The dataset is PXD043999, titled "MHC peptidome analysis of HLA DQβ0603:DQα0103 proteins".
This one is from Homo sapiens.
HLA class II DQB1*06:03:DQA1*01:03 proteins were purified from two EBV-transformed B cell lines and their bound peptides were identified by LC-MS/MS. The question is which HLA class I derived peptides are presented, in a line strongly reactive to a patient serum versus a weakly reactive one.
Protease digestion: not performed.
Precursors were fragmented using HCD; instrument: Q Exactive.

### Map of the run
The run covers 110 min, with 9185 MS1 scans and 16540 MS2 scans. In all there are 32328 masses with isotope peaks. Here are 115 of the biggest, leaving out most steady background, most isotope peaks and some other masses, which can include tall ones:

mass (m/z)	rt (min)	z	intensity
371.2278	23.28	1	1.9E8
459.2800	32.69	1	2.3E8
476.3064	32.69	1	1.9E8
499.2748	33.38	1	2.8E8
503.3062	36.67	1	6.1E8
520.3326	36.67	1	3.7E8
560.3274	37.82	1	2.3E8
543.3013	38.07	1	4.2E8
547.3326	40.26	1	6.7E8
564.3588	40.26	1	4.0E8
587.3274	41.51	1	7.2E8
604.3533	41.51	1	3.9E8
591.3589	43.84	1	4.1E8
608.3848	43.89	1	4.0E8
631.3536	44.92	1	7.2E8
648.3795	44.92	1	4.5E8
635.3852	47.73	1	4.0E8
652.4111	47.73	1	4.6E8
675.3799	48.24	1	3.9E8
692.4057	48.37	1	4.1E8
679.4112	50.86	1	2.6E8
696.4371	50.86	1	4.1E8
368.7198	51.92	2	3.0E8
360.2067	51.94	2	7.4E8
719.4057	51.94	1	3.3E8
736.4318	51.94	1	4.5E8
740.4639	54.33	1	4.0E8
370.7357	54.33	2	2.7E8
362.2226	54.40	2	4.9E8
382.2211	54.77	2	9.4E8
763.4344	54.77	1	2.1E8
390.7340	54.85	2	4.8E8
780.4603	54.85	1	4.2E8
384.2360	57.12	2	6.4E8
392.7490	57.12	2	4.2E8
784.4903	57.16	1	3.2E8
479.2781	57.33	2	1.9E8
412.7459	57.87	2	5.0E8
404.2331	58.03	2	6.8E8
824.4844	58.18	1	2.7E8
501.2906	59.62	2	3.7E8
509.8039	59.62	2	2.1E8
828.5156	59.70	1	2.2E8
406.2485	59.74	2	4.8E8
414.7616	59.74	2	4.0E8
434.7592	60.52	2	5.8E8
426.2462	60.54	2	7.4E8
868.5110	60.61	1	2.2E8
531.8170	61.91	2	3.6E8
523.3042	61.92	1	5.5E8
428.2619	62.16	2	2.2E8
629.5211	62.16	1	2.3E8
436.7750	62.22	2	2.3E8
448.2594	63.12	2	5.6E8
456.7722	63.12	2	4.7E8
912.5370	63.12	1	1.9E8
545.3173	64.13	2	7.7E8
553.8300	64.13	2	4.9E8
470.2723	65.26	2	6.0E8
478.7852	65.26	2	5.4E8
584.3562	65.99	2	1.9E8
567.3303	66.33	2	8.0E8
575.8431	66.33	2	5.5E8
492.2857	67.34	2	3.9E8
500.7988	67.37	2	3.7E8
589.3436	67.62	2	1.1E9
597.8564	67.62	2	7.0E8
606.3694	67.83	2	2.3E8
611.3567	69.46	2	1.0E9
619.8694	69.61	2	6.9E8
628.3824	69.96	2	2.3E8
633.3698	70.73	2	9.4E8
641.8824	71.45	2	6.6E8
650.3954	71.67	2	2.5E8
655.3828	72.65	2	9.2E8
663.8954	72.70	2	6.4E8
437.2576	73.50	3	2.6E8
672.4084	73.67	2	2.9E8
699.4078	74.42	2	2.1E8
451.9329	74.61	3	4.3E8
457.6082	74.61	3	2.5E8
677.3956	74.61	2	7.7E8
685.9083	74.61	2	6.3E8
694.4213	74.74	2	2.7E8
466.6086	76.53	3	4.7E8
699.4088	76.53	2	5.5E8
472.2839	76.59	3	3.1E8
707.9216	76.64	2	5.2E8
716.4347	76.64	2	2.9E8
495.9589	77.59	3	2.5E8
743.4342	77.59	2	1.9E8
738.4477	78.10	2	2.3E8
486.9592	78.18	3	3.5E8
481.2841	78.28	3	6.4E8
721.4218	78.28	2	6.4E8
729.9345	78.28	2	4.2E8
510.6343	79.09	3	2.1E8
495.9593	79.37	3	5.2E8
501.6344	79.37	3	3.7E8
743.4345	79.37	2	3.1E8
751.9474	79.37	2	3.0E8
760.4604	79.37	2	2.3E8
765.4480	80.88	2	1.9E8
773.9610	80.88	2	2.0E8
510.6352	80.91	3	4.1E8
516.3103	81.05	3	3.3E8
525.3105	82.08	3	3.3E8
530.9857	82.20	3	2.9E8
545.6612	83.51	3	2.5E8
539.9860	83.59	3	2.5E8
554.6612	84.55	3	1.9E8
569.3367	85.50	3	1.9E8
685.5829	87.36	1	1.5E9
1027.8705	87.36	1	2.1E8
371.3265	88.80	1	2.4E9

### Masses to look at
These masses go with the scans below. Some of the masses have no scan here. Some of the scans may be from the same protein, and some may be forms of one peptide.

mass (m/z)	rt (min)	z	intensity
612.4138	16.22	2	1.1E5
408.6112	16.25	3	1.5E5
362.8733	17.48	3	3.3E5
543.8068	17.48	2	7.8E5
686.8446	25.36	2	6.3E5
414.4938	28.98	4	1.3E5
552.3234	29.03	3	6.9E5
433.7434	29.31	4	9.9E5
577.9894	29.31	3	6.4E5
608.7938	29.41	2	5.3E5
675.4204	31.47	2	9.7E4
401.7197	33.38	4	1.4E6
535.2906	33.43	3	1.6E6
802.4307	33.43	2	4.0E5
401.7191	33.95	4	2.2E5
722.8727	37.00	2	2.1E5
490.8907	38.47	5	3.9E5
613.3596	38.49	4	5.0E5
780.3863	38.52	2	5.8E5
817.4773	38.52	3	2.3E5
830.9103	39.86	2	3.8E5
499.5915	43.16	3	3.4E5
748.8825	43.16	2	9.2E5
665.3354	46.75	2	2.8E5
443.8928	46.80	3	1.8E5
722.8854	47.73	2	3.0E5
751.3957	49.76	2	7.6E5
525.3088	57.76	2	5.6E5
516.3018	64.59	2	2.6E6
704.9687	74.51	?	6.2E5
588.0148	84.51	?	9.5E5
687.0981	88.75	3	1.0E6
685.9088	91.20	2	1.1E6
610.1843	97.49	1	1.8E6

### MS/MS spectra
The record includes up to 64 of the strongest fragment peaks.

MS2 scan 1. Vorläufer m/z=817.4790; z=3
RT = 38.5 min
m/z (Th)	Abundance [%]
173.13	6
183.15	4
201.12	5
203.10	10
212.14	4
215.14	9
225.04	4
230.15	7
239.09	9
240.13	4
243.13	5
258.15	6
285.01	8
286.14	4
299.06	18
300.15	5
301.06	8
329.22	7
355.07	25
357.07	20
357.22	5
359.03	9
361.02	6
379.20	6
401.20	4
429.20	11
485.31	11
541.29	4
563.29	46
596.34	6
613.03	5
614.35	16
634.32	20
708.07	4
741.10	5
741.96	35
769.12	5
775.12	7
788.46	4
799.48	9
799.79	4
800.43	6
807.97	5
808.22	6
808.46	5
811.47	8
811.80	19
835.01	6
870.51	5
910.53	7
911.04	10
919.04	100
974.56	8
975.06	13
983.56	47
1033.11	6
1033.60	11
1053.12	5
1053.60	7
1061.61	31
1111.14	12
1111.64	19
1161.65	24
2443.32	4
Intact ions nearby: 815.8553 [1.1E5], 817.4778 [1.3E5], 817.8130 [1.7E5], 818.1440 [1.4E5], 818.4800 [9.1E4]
Top candidate: KTVGVEPAADGKGVVVVIKRRSGQ
P(correct): 0.90
Source protein: Large ribosomal subunit protein eL28 (RPL28, P46779)
Marked peaks: 173.13: int(TV-CO), 201.12: int(TV), 212.14: b2-H2O, 230.15: b2, 240.13: int(PAA), 258.15: int(TVG), 286.14: int(GVE), 329.22: b3, 357.22: y6-H2O(2+), 485.31: b5, 596.34: b6-H2O, 614.35: b6, 708.07: y21(3+), 741.10: y22(3+), 741.96: y14(2+), 799.48: y15(2+), 811.47: parent-H2O(3+), 811.80: parent-NH3(3+), 835.01: y16(2+), 870.51: y17(2+), 910.53: y18-NH3(2+), 911.04: y18-NH3(2+)+i, 919.04: y18(2+), 974.56: y19-H2O(2+), 975.06: y19-NH3(2+), 983.56: y19(2+), 1033.11: y20(2+), 1033.60: y20(2+)+i, 1061.61: y21(2+), 1111.14: y22(2+), 1111.64: y22(2+)+i, 1161.65: y23(2+)

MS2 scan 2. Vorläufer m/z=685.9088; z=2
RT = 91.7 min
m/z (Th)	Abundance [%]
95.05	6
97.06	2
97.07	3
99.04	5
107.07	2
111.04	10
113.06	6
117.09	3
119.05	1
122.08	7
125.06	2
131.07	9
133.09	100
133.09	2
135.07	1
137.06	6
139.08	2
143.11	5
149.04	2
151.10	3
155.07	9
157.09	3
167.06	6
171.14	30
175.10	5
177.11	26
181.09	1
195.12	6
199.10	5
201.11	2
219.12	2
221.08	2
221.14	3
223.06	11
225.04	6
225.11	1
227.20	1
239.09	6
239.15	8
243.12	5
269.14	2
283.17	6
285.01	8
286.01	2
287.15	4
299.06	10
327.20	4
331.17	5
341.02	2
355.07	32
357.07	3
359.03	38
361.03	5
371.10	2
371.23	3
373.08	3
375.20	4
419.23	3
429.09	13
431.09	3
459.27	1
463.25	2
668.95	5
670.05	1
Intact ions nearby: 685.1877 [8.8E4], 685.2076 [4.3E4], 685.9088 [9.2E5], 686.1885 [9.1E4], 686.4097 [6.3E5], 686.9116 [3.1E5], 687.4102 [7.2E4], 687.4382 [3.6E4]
Top candidate: none found

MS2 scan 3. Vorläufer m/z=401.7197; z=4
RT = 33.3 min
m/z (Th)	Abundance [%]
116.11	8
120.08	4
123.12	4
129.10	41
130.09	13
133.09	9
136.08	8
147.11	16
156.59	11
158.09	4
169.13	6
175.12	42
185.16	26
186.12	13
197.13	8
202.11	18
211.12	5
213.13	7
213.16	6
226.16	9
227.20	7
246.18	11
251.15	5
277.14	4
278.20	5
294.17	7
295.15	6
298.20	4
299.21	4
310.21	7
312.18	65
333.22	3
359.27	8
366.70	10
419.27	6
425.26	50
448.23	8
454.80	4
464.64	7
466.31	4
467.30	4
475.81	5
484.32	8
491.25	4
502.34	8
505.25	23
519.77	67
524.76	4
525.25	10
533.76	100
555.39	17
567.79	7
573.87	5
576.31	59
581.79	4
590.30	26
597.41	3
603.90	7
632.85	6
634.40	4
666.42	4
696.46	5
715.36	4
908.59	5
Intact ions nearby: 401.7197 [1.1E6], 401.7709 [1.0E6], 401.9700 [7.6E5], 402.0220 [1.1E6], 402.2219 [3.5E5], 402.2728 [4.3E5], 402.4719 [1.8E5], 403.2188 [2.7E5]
Top candidate: ARNSFRYNGLIHR
P(correct): 0.99
Source protein: Large ribosomal subunit protein eL28 (RPL28, P46779)
Marked peaks: 120.08: Imm-F, 136.08: Imm-Y, 156.59: y2(2+), 158.09: y1-NH3, 175.12: y1, 211.12: b2-NH3, 213.13: y3(2+), 251.15: int(IH), 294.17: y2-H2O, 295.15: y2-NH3, 312.18: y2, 366.70: b6(2+), 425.26: y3, 448.23: b7(2+), 505.25: b8(2+), 524.76: b9-H2O(2+), 525.25: b9-NH3(2+), 533.76: b9(2+), 581.79: b10-NH3(2+), 590.30: b10(2+), 715.36: b6-NH3

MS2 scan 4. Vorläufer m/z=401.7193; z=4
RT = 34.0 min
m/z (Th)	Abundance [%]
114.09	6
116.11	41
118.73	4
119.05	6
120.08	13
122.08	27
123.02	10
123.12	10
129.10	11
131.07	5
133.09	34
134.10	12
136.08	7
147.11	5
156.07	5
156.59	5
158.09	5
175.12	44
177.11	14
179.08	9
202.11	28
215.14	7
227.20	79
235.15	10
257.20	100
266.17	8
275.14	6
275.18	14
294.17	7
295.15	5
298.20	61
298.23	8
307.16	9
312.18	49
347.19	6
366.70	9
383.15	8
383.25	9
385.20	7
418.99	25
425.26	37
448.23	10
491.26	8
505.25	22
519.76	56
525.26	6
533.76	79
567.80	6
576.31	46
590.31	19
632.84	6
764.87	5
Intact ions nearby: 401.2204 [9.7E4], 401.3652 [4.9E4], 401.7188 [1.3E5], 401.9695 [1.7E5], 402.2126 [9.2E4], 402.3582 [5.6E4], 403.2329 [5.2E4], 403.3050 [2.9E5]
Same precursor as scan 3. Recurring here: that scan's b7(2+), b8(2+), b9(2+), b10(2+), y1, y2, y2(2+) and y3.
Top candidate: ARNSFRYNGLIHR
P(correct): 0.99
Source protein: Large ribosomal subunit protein eL28 (RPL28, P46779)
Marked peaks: 120.08: Imm-F, 136.08: Imm-Y, 156.59: y2(2+), 158.09: y1-NH3, 175.12: y1, 294.17: y2-H2O, 295.15: y2-NH3, 312.18: y2, 366.70: b6(2+), 425.26: y3, 448.23: b7(2+), 505.25: b8(2+), 533.76: b9(2+), 590.31: b10(2+)

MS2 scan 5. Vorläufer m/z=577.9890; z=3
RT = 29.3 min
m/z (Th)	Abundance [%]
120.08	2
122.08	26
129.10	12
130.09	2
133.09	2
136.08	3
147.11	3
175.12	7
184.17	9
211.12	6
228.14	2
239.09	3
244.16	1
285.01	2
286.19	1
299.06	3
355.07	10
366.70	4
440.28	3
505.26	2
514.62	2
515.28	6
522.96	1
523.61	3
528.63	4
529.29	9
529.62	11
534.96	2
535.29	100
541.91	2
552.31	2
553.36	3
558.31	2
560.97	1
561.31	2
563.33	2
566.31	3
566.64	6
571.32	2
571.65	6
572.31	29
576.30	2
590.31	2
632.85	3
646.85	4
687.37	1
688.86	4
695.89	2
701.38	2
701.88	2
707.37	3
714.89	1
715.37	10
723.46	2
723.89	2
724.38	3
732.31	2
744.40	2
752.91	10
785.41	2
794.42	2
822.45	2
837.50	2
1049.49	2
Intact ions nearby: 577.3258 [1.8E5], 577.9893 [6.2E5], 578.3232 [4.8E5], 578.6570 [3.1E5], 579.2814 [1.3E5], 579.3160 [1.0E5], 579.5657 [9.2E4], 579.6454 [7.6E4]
Relative to scan 3, this peptide measures about 128.10 Da heavier. Shared peaks include that scan's b6(2+), b8(2+) and b10(2+). Shifted by that mass: that scan's y2 to 440.28 (y3 here), y3 to 553.36 (y4 here).
Top candidate: ARNSFRYNGLIHRK
P(correct): 0.99
Source protein: Large ribosomal subunit protein eL28 (RPL28, P46779)
Marked peaks: 120.08: Imm-F, 129.10: y1-H2O, 130.09: y1-NH3, 136.08: Imm-Y, 147.11: y1, 211.12: b2-NH3, 228.14: b2, 286.19: y2-NH3, 366.70: b6(2+), 440.28: y3, 505.26: b8(2+), 553.36: y4, 572.31: parent-NH3(3+), 590.31: b10(2+), 646.85: b11(2+), 687.37: y11-NH3(2+), 695.89: y11(2+), 715.37: b12(2+), 723.46: y6, 744.40: y12-NH3(2+), 752.91: y12(2+), 822.45: y13-NH3(2+), 837.50: y7, 1049.49: b9-NH3

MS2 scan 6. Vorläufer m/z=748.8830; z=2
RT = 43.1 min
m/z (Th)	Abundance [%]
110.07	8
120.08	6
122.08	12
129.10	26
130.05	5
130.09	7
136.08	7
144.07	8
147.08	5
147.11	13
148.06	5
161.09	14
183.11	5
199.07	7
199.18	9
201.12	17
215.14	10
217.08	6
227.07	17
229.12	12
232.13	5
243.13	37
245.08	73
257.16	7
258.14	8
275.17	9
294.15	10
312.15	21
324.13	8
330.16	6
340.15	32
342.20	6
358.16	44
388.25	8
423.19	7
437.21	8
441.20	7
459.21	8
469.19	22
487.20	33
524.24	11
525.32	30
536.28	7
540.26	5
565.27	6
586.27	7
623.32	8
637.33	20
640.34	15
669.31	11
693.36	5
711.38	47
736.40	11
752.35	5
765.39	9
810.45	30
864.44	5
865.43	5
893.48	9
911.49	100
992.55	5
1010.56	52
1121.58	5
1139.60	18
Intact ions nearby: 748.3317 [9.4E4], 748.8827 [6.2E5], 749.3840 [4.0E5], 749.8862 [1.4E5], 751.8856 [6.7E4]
Top candidate: EDLEVTVADHIQK
P(correct): 0.99
Source protein: Coatomer subunit gamma-1 (COPG1, Q9Y678)
Marked peaks: 110.07: Imm-H, 129.10: y1-H2O, 130.09: y1-NH3, 147.11: y1, 183.11: int(VT-H2O), 201.12: int(VT), 215.14: int(LE-CO), 217.08: a2, 227.07: b2-H2O, 229.12: int(DL), 243.13: int(LE), 245.08: b2, 257.16: y2-H2O, 258.14: y2-NH3, 275.17: y2, 324.13: int(ADH), 330.16: a3, 340.15: b3-H2O, 342.20: int(LEV), 358.16: b3, 388.25: y3, 437.21: int(ADHI), 459.21: a4, 469.19: b4-H2O, 487.20: b4, 525.32: y4, 586.27: b5, 623.32: y5-NH3, 640.34: y5, 669.31: b6-H2O, 693.36: y6-H2O, 711.38: y6, 810.45: y7, 893.48: y8-H2O, 911.49: y8, 992.55: y9-H2O, 1010.56: y9, 1139.60: y10

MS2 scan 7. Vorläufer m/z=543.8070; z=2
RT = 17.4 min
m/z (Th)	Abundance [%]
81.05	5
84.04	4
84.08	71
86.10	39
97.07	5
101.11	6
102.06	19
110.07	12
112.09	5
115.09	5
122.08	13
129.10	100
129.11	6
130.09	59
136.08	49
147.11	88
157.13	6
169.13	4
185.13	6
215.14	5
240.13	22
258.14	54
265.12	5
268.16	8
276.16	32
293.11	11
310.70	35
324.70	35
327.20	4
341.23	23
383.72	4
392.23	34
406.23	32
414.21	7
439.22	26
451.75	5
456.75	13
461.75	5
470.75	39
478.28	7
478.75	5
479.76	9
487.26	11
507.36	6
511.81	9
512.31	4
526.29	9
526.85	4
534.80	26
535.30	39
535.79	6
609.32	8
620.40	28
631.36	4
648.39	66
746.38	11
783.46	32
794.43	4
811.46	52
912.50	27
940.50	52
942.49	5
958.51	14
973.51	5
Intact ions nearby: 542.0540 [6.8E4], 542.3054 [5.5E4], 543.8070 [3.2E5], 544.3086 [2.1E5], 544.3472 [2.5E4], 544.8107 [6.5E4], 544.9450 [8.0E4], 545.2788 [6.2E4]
Top candidate: LARHGLYEK
P(correct): 0.98
Source protein: Small ribosomal subunit protein eS24 (RPS24, P62847)
Marked peaks: 84.04: Imm-E-H2O, 84.08: Imm-K-NH3, 86.10: Imm-L/I, 101.11: Imm-K, 102.06: Imm-E, 110.07: Imm-H, 112.09: Imm-R-NH3, 129.10: y1-H2O, 129.11: Imm-R, 130.09: y1-NH3, 136.08: Imm-Y, 147.11: y1, 157.13: a2, 185.13: b2, 258.14: y2-H2O, 265.12: int(YE-CO), 268.16: b5(2+), 276.16: y2, 293.11: int(YE), 324.70: b6(2+), 341.23: b3, 406.23: b7(2+), 439.22: y3, 451.75: y7(2+), 461.75: b8-H2O(2+), 470.75: b8(2+), 478.28: b4, 478.75: y8-NH3(2+), 487.26: y8(2+), 534.80: parent-H2O(2+), 535.30: b5, 609.32: y5, 620.40: a6, 631.36: b6-NH3, 648.39: b6, 746.38: y6, 783.46: a7, 794.43: b7-NH3, 811.46: b7, 912.50: a8, 940.50: b8, 973.51: y8

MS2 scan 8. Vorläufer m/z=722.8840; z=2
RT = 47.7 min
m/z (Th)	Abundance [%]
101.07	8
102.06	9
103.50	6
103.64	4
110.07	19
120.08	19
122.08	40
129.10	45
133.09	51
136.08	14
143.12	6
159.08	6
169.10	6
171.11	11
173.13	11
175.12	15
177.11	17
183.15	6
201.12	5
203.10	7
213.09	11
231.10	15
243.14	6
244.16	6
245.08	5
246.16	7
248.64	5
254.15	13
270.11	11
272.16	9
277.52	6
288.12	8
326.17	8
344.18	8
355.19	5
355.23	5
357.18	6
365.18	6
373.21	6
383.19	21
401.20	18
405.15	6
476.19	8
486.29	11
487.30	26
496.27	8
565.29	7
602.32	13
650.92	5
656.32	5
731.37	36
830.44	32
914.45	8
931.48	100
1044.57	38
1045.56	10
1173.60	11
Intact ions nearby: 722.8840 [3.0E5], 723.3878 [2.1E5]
Top candidate: LGTEITVEDQLAR
P(correct): 0.99
Source protein: Non-selective voltage-gated ion channel VDAC1 (VDAC1, P21796)
Marked peaks: 101.07: Imm-Q, 102.06: Imm-E, 143.12: a2, 159.08: int(GT), 171.11: b2, 173.13: int(TV-CO), 175.12: y1, 201.12: int(TV), 203.10: int(TE-CO), 213.09: int(TE-H2O), 231.10: int(TE), 243.14: int(EI), 244.16: a3, 245.08: int(ED), 246.16: y2, 254.15: b3-H2O, 270.11: int(GTE-H2O), 272.16: b3, 288.12: int(GTE), 326.17: int(TEI-H2O), 344.18: int(TEI), 357.18: y6-H2O(2+), 373.21: a4, 383.19: b4-H2O, 401.20: b4, 487.30: y4, 496.27: b5-H2O, 602.32: y5, 731.37: y6, 830.44: y7, 914.45: y8-NH3, 931.48: y8, 1044.57: y9, 1173.60: y10

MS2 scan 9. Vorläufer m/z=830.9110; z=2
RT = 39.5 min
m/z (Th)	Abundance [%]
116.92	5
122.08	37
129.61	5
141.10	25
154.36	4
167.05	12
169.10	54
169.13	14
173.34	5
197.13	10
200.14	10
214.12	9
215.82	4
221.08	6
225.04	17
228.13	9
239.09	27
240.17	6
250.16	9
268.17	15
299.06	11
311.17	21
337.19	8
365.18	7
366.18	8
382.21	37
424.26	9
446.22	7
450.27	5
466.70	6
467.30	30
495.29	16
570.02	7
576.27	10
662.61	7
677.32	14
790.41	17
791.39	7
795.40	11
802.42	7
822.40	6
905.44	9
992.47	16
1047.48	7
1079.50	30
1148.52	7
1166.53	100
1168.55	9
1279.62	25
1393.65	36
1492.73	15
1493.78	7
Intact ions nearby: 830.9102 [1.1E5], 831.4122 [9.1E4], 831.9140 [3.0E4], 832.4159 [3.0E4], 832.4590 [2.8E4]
Top candidate: APVNISSSDLTGRQDT
P(correct): 0.99
Source protein: Casein kinase I isoform delta (CSNK1D, P48730)
Marked peaks: 141.10: a2, 169.10: b2, 169.13: int(PV-CO), 197.13: int(PV), 200.14: int(NI-CO), 214.12: int(VN), 228.13: int(NI), 240.17: a3, 250.16: b3-H2O, 268.17: b3, 311.17: int(PVN), 365.18: b4-NH3, 382.21: b4, 467.30: a5, 495.29: b5, 576.27: y5, 677.32: y6, 790.41: y7, 795.40: y15(2+), 822.40: parent-NH3(2+), 905.44: y8, 992.47: y9, 1079.50: y10, 1148.52: y11-H2O, 1166.53: y11, 1279.62: y12, 1393.65: y13, 1492.73: y14

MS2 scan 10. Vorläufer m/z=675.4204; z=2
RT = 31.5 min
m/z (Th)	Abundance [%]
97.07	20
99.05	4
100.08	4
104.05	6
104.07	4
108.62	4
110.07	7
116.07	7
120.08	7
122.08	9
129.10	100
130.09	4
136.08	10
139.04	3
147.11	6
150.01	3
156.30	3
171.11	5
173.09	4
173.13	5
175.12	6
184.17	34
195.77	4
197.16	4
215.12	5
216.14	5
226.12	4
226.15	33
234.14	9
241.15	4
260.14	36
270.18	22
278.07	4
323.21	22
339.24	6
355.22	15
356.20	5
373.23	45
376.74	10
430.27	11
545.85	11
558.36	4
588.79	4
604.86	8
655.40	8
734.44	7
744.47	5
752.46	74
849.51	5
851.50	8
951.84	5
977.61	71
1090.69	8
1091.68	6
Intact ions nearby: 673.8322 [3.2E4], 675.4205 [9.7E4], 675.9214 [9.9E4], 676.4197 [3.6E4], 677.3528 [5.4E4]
Top candidate: MKLPKPPKPVSK
P(correct): 0.99
Source protein: HLA class II histocompatibility antigen gamma chain (CD74, P04233)
Marked peaks: 104.05: Imm-M, 129.10: y1-H2O, 130.09: y1-NH3, 147.11: y1, 216.14: y2-H2O, 226.15: int(PK), 234.14: y2, 260.14: b2, 323.21: int(PKP), 339.24: int(KLP), 355.22: b3-H2O, 356.20: b3-NH3, 373.23: b3, 376.74: y7(2+), 430.27: y4, 545.85: y10(2+), 558.36: y5, 752.46: y7, 977.61: y9, 1090.69: y10

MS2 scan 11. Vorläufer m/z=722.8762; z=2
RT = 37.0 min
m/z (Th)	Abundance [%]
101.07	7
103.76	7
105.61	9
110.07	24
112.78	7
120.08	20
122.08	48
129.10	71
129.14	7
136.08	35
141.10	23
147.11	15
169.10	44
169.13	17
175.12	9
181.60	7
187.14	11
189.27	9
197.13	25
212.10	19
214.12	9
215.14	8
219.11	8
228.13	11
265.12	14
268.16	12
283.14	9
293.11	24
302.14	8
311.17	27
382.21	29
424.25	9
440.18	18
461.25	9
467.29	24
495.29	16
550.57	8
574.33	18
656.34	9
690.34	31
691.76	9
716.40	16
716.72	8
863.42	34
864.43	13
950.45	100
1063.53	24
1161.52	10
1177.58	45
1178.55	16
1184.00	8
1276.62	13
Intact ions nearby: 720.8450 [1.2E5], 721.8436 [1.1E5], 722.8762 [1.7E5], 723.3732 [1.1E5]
Relative to scan 9, the neutral mass is about 216.07 Da lighter. Shared peaks include scan 9's b2, b3, b4 and b5. Moved by the same mass: scan 9's y6 to 461.25 (y4 here), y7 to 574.33 (y5 here), y10 to 863.42 (y8 here), y11 to 950.45 (y9 here), y13 to 1177.58 (y11 here).
Top candidate: APVNISSSDLTGRQ
P(correct): 0.99
Source protein: Casein kinase I isoform delta (CSNK1D, P48730)
Marked peaks: 101.07: Imm-Q, 141.10: a2, 169.10: b2, 268.16: b3, 311.17: int(PVN), 382.21: b4, 424.25: int(PVNI), 461.25: y4, 467.29: a5, 495.29: b5, 574.33: y5, 863.42: y8, 950.45: y9, 1063.53: y10, 1177.58: y11

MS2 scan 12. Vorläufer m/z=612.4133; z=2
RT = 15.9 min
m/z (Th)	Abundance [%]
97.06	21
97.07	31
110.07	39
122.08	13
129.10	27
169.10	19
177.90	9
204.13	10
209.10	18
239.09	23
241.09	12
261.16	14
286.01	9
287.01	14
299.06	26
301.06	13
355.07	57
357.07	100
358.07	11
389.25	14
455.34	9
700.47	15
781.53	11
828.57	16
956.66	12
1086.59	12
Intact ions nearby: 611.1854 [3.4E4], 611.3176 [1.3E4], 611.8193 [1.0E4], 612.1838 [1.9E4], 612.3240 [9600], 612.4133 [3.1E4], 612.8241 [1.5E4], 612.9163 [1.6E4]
Top candidate: APVKKLVVKGGK
P(correct): 0.99
Source protein: Large ribosomal subunit protein eL22 (RPL22, P35268)
Marked peaks: 129.10: y1-H2O, 169.10: b2, 204.13: y2, 261.16: y3, 389.25: y4, 700.47: y7, 828.57: y8, 956.66: y9

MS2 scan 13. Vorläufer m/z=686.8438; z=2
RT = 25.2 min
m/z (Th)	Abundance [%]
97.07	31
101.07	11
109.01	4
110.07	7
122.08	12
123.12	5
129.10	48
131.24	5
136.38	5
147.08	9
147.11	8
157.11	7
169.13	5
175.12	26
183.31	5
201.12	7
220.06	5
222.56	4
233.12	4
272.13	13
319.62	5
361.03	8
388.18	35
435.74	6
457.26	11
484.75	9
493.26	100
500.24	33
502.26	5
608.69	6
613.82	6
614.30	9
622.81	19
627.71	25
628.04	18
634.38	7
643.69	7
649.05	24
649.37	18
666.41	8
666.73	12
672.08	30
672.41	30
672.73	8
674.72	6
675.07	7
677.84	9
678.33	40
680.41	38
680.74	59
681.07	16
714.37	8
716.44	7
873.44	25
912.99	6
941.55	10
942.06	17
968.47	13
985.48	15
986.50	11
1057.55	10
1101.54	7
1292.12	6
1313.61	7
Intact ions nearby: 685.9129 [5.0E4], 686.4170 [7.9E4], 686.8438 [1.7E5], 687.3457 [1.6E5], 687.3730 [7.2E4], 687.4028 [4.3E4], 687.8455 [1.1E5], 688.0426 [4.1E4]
Top candidate: RDIDTLRDPGSQ
P(correct): 0.95
Source protein: Cation-independent mannose-6-phosphate receptor (IGF2R, P11717)
Marked peaks: 101.07: Imm-Q, 147.08: y1, 272.13: b2, 388.18: y4, 435.74: b7(2+), 484.75: b8-NH3(2+), 493.26: b8(2+), 500.24: b4, 613.82: b11(2+), 677.84: parent-H2O(2+), 678.33: parent-NH3(2+), 714.37: b6, 873.44: y8, 968.47: b8-NH3, 1101.54: y10

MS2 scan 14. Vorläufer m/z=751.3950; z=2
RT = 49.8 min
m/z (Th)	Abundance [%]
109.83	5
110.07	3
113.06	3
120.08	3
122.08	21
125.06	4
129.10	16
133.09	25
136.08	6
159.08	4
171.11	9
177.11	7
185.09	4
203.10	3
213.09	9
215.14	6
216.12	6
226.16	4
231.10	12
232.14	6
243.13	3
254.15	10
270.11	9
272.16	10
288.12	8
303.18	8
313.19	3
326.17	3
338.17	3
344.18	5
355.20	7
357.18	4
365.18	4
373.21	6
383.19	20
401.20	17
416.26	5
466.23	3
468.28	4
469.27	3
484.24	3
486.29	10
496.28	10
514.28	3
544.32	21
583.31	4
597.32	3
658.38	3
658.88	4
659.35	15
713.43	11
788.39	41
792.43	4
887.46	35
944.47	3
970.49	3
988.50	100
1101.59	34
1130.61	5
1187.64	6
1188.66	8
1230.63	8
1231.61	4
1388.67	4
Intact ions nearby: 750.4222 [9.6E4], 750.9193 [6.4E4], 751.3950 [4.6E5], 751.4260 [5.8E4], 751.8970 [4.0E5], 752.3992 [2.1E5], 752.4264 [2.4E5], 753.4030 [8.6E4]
Compared with scan 8, this peptide measures about 57.02 Da heavier. Recurring here: that scan's b2, b3 and b4. Shifted by that mass: that scan's y1 to 232.14 (y2 here), y2 to 303.18 (y3 here), y4 to 544.32 (y5 here), y5 to 659.35 (y6 here), y6 to 788.39 (y7 here).
Top candidate: LGTEITVEDQLARG
P(correct): 0.99
Source protein: Non-selective voltage-gated ion channel VDAC1 (VDAC1, P21796)
Marked peaks: 159.08: int(GT), 171.11: b2, 203.10: int(TE-CO), 213.09: int(TE-H2O), 215.14: int(IT), 231.10: int(TE), 232.14: y2, 243.13: int(EI), 254.15: b3-H2O, 270.11: int(GTE-H2O), 272.16: b3, 288.12: int(GTE), 303.18: y3, 313.19: int(QLA), 326.17: int(TEI-H2O), 344.18: int(TEI), 357.18: int(DQL), 373.21: a4, 383.19: b4-H2O, 401.20: b4, 416.26: y4, 486.29: a5, 496.28: b5-H2O, 514.28: b5, 544.32: y5, 597.32: b6-H2O, 659.35: y6, 788.39: y7, 887.46: y8, 970.49: y9-H2O, 988.50: y9, 1101.59: y10, 1230.63: y11

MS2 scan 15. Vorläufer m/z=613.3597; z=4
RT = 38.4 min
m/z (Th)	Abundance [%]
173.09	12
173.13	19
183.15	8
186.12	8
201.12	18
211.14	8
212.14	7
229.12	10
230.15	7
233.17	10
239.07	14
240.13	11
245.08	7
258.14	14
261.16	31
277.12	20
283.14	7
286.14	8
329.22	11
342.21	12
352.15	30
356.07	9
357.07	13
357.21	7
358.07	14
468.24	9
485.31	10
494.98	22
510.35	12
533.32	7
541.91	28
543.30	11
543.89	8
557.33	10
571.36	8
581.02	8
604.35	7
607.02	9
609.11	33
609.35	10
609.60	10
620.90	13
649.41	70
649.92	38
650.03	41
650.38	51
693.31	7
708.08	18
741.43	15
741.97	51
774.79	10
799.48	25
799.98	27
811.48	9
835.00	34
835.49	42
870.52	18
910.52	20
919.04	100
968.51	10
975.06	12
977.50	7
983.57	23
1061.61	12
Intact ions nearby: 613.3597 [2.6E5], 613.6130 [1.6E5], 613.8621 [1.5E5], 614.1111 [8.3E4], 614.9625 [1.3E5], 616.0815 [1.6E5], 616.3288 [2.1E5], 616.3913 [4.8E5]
Same neutral mass as scan 1, in a different charge state and at about the same time. Recurring here: scan 1's y14(2+), y15(2+), y16(2+), y17(2+), y18(2+), y19(2+), y21(2+) and y21(3+).
Top candidate: KTVGVEPAADGKGVVVVIKRRSGQ
P(correct): 0.99
Source protein: Large ribosomal subunit protein eL28 (RPL28, P46779)
Marked peaks: 173.13: int(TV-CO), 186.12: int(GK), 201.12: int(TV), 212.14: b2-H2O, 229.12: int(VE), 230.15: b2, 240.13: int(PAA), 258.14: int(TVG), 286.14: int(GVE), 329.22: b3, 357.21: y6-H2O(2+), 485.31: b5, 494.98: y14(3+), 533.32: y15(3+), 571.36: y10(2+), 609.11: parent-NH3(4+), 620.90: y11(2+), 649.41: y12(2+), 708.08: y21(3+), 741.97: y14(2+), 774.79: y23(3+), 799.48: y15(2+), 799.98: y15(2+)+i, 835.00: y16(2+), 835.49: y16(2+)+i, 870.52: y17(2+), 910.52: y18-NH3(2+), 919.04: y18(2+), 968.51: b10, 975.06: y19-NH3(2+), 983.57: y19(2+), 1061.61: y21(2+)

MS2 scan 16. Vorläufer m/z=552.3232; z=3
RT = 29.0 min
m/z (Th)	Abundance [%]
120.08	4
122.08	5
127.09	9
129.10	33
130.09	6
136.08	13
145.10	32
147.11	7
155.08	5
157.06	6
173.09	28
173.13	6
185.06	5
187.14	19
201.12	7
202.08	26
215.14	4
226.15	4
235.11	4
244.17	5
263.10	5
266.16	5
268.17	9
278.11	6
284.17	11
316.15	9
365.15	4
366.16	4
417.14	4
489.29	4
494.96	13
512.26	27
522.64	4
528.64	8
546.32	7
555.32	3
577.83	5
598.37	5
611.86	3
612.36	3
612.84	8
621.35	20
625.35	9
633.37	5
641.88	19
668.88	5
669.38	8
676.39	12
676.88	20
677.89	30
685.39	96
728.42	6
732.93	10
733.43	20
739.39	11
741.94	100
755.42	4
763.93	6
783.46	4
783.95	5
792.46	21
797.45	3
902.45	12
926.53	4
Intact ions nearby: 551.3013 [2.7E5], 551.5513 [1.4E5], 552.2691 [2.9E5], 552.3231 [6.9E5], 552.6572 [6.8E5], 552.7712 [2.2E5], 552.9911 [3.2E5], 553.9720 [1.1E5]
Top candidate: ATLSSIRHMIRKNK
P(correct): 0.99
Source protein: Large ribosomal subunit protein eL28 (RPL28, P46779)
Marked peaks: 129.10: y1-H2O, 130.09: y1-NH3, 145.10: a2, 147.11: y1, 155.08: b2-H2O, 173.09: b2, 173.13: int(LS-CO), 187.14: int(TL-CO), 201.12: int(LS), 215.14: int(TL), 268.17: b3-H2O, 494.96: y12(3+), 528.64: y13(3+), 546.32: parent-H2O(3+), 598.37: y9(2+), 625.35: b11-NH3(2+), 633.37: y10-NH3(2+), 641.88: y10(2+), 676.39: y11-H2O(2+), 676.88: y11-NH3(2+), 685.39: y11(2+), 732.93: y12-H2O(2+), 733.43: y12-NH3(2+), 741.94: y12(2+), 783.46: y13-H2O(2+), 783.95: y13-NH3(2+), 792.46: y13(2+), 926.53: y7

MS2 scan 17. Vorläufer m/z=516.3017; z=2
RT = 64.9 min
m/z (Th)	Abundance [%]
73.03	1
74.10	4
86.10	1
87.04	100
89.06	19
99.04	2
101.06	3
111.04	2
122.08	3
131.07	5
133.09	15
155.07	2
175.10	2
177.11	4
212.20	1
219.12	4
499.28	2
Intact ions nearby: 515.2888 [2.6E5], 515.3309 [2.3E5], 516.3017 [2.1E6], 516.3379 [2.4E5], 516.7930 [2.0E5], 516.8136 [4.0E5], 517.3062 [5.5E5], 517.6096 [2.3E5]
Top candidate: no reliable match

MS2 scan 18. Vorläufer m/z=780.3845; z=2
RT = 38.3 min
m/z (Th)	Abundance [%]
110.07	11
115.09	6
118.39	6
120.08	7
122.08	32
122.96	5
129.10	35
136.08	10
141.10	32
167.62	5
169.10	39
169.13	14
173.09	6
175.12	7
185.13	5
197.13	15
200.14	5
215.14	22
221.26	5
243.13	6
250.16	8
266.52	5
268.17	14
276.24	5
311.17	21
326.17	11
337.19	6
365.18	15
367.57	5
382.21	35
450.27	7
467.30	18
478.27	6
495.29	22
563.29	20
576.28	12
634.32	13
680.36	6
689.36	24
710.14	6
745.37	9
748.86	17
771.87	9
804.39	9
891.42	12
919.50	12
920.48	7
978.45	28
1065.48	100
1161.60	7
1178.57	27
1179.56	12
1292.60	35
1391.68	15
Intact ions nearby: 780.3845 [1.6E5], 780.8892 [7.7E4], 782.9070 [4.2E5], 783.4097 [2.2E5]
Relative to scan 9, this peptide measures about 101.05 Da lighter. The peaks in common include scan 9's b2, b3, b4 and b5. Shifted by that mass: scan 9's y6 to 576.28 (y5 here), y7 to 689.36 (y6 here), y8 to 804.39 (y7 here), y9 to 891.42 (y8 here), y10 to 978.45 (y9 here).
Top candidate: APVNISSSDLTGRQD
P(correct): 0.99
Source protein: Casein kinase I isoform delta (CSNK1D, P48730)
Marked peaks: 141.10: a2, 169.10: b2, 169.13: int(PV-CO), 197.13: int(PV), 215.14: int(LT), 250.16: b3-H2O, 268.17: b3, 311.17: int(PVN), 365.18: b4-NH3, 382.21: b4, 467.30: a5, 478.27: b5-NH3, 495.29: b5, 576.28: y5, 689.36: y6, 771.87: parent-NH3(2+), 804.39: y7, 891.42: y8, 978.45: y9, 1065.48: y10, 1178.57: y11, 1292.60: y12, 1391.68: y13

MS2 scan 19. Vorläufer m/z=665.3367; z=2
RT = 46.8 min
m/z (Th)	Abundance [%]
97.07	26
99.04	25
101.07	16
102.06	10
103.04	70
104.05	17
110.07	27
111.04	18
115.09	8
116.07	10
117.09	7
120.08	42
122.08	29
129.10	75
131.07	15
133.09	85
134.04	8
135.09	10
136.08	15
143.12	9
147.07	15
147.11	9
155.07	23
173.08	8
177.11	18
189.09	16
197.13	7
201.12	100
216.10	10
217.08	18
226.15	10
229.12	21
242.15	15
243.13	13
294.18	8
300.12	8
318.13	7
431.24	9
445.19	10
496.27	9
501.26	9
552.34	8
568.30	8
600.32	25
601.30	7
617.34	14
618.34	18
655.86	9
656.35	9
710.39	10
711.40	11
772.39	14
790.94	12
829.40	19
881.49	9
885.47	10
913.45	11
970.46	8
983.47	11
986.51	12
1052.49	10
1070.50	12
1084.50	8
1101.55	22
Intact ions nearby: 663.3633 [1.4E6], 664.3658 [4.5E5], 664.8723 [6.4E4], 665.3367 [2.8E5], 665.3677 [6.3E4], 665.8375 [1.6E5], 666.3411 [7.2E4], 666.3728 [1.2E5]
Top candidate: DIDTLRDPGSQL
P(correct): 0.99
Source protein: Cation-independent mannose-6-phosphate receptor (IGF2R, P11717)
Marked peaks: 101.07: Imm-Q, 201.12: a2, 229.12: b2, 242.15: y2-H2O, 243.13: y2-NH3, 445.19: b4, 501.26: y5, 772.39: y7, 829.40: b7, 885.47: y8, 983.47: b9, 986.51: y9, 1052.49: b10-H2O, 1070.50: b10, 1084.50: y10-NH3, 1101.55: y10

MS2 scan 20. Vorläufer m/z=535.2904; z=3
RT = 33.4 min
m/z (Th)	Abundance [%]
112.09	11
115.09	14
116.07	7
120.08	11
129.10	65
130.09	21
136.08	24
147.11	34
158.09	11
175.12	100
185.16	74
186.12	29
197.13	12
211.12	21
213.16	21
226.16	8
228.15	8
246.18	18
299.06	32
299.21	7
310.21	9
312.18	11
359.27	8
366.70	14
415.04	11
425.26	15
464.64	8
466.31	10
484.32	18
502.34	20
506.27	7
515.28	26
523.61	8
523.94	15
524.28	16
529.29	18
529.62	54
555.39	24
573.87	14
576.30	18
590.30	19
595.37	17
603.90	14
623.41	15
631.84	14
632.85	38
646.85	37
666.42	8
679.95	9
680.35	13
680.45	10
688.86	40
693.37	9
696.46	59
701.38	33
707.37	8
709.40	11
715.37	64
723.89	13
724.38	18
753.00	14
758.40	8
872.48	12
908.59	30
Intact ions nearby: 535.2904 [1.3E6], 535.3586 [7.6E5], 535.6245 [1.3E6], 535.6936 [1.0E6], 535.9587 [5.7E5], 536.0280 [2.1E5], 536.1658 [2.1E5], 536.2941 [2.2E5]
The same neutral mass as scan 3, in a different charge state and at about the same time. Recurring here: scan 3's b6(2+), b10(2+), y1, y2 and y3.
Top candidate: ARNSFRYNGLIHR
P(correct): 0.99
Source protein: Large ribosomal subunit protein eL28 (RPL28, P46779)
Marked peaks: 112.09: Imm-R-NH3, 120.08: Imm-F, 136.08: Imm-Y, 158.09: y1-NH3, 175.12: y1, 211.12: b2-NH3, 228.15: b2, 312.18: y2, 366.70: b6(2+), 425.26: y3, 529.29: parent-H2O(3+), 529.62: parent-NH3(3+), 590.30: b10(2+), 595.37: y5, 631.84: y10(2+), 646.85: b11(2+), 680.35: y11-NH3(2+), 688.86: y11(2+), 715.37: b12(2+), 758.40: y12-NH3(2+), 872.48: y7

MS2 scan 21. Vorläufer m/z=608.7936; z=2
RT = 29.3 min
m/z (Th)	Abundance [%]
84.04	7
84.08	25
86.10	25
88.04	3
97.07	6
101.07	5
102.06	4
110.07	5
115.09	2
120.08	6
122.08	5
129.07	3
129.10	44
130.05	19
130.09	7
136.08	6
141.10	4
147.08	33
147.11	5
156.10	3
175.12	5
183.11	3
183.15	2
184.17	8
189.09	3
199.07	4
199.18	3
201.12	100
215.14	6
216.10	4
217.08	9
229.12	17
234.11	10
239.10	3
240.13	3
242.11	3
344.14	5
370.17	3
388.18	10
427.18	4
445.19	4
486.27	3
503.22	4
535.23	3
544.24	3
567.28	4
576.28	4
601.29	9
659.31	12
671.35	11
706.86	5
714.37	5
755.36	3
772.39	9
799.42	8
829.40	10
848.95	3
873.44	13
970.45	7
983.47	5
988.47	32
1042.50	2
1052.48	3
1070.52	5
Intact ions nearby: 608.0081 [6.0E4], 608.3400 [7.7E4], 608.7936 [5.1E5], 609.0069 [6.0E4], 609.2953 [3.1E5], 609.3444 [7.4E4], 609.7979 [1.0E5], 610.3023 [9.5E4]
Compared with scan 19, the neutral mass is about 113.09 Da lighter. Shared peaks include scan 19's b2, b4, b7, b9 and b10. Moved by the same mass: scan 19's y5 to 388.18 (y4 here), y7 to 659.31 (y6 here), y8 to 772.39 (y7 here), y9 to 873.44 (y8 here), y10 to 988.47 (y9 here).
Top candidate: DIDTLRDPGSQ
P(correct): 0.99
Source protein: Cation-independent mannose-6-phosphate receptor (IGF2R, P11717)
Marked peaks: 84.04: Imm-Q-NH3, 86.10: Imm-L/I, 88.04: a1, 101.07: Imm-Q, 129.07: y1-H2O, 130.05: y1-NH3, 147.08: y1, 201.12: a2, 215.14: int(TL), 216.10: y2-H2O, 217.08: y2-NH3, 229.12: b2, 234.11: y2, 242.11: int(PGS), 344.14: b3, 370.17: y4-H2O, 388.18: y4, 427.18: b4-H2O, 445.19: b4, 486.27: int(DTLR), 659.31: y6, 714.37: b6, 755.36: y7-NH3, 772.39: y7, 829.40: b7, 873.44: y8, 970.45: y9-H2O, 983.47: b9, 988.47: y9, 1070.52: b10

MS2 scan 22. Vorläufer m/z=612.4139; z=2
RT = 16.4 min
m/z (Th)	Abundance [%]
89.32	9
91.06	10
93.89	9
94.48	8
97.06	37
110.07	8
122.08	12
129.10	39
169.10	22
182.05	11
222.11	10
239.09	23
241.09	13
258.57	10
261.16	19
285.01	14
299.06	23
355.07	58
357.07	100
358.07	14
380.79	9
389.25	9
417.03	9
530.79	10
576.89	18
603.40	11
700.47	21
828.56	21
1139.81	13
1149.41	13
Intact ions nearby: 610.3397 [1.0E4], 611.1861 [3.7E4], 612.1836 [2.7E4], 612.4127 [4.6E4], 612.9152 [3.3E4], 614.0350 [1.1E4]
Same precursor as scan 12. Recurring here: that scan's b2, y3, y4, y7 and y8.
Top candidate: APVKKLVVKGGK
P(correct): 0.99
Source protein: Large ribosomal subunit protein eL22 (RPL22, P35268)
Marked peaks: 129.10: y1-H2O, 169.10: b2, 261.16: y3, 389.25: y4, 576.89: y11(2+), 603.40: parent-H2O(2+), 700.47: y7, 828.56: y8

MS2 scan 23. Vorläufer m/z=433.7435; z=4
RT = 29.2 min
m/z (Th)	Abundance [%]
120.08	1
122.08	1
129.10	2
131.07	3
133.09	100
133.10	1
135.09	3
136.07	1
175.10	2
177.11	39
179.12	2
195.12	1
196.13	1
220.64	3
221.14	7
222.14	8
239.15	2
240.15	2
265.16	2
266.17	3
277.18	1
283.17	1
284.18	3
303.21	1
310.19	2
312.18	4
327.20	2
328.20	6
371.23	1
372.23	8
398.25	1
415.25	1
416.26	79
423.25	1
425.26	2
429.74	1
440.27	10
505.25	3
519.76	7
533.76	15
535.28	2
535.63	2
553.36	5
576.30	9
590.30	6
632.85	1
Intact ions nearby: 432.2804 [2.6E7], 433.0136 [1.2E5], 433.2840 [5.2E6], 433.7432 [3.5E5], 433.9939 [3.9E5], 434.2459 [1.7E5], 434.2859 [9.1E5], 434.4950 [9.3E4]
The same neutral mass as scan 5, at another charge and at about the same time. Shared peaks include scan 5's b8(2+), b10(2+), y3 and y4.
Top candidate: ARNSFRYNGLIHRK
P(correct): 0.90
Source protein: Large ribosomal subunit protein eL28 (RPL28, P46779)
Marked peaks: 120.08: Imm-F, 129.10: y1-H2O, 136.07: Imm-Y, 220.64: y3(2+), 277.18: y4(2+), 303.21: y2, 423.25: y3-NH3, 440.27: y3, 505.25: b8(2+), 533.76: b9(2+), 553.36: y4, 590.30: b10(2+)

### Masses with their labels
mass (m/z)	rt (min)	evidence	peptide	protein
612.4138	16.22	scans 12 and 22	APVKKLVVKGGK	RPL22
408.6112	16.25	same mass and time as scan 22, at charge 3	APVKKLVVKGGK	RPL22
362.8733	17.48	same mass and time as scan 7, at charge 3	LARHGLYEK	RPS24
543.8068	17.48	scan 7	LARHGLYEK	RPS24
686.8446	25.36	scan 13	RDIDTLRDPGSQ	IGF2R
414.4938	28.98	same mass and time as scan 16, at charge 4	ATLSSIRHMIRKNK	RPL28
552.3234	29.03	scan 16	ATLSSIRHMIRKNK	RPL28
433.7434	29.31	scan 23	ARNSFRYNGLIHRK	RPL28
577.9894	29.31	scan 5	ARNSFRYNGLIHRK	RPL28
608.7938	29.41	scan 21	DIDTLRDPGSQ	IGF2R
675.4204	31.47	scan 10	MKLPKPPKPVSK	CD74
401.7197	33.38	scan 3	ARNSFRYNGLIHR	RPL28
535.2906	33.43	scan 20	ARNSFRYNGLIHR	RPL28
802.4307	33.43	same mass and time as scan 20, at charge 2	ARNSFRYNGLIHR	RPL28
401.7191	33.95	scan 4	ARNSFRYNGLIHR	RPL28
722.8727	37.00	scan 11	APVNISSSDLTGRQ	CSNK1D
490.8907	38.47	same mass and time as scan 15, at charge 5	KTVGVEPAADGKGVVVVIKRRSGQ	RPL28
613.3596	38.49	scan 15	KTVGVEPAADGKGVVVVIKRRSGQ	RPL28
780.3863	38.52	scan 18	APVNISSSDLTGRQD	CSNK1D
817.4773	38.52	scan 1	KTVGVEPAADGKGVVVVIKRRSGQ	RPL28
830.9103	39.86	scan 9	APVNISSSDLTGRQDT	CSNK1D
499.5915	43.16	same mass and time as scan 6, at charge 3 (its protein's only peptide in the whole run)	EDLEVTVADHIQK	COPG1 (rests on one peptide)
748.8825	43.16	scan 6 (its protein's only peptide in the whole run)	EDLEVTVADHIQK	COPG1 (rests on one peptide)
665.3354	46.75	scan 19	DIDTLRDPGSQL	IGF2R
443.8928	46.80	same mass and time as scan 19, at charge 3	DIDTLRDPGSQL	IGF2R
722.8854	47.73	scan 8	LGTEITVEDQLAR	VDAC1
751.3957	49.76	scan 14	LGTEITVEDQLARG	VDAC1
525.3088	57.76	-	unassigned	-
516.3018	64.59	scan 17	unassigned	-
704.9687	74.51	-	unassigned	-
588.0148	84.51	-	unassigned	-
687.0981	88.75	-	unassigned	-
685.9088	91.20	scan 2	unassigned	-
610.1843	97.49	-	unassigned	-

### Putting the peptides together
- Scans 1, 3, 4, 5, 15, 16, 20 and 23: 4 peptides of Large ribosomal subunit protein eL28 (RPL28, P46779). These scans cover residues 34-70 and 88-101 of its 137 residues.
- Scans 8 and 14: 2 peptides of Non-selective voltage-gated ion channel VDAC1 (VDAC1, P21796). These scans cover residues 81-94 of its 283 residues.
- Scans 9, 11 and 18: 3 peptides of Casein kinase I isoform delta (CSNK1D, P48730). These scans cover residues 377-392 of its 415 residues.
- Scans 13, 19 and 21: 3 peptides of Cation-independent mannose-6-phosphate receptor (IGF2R, P11717). These scans cover residues 213-225 of its 2491 residues.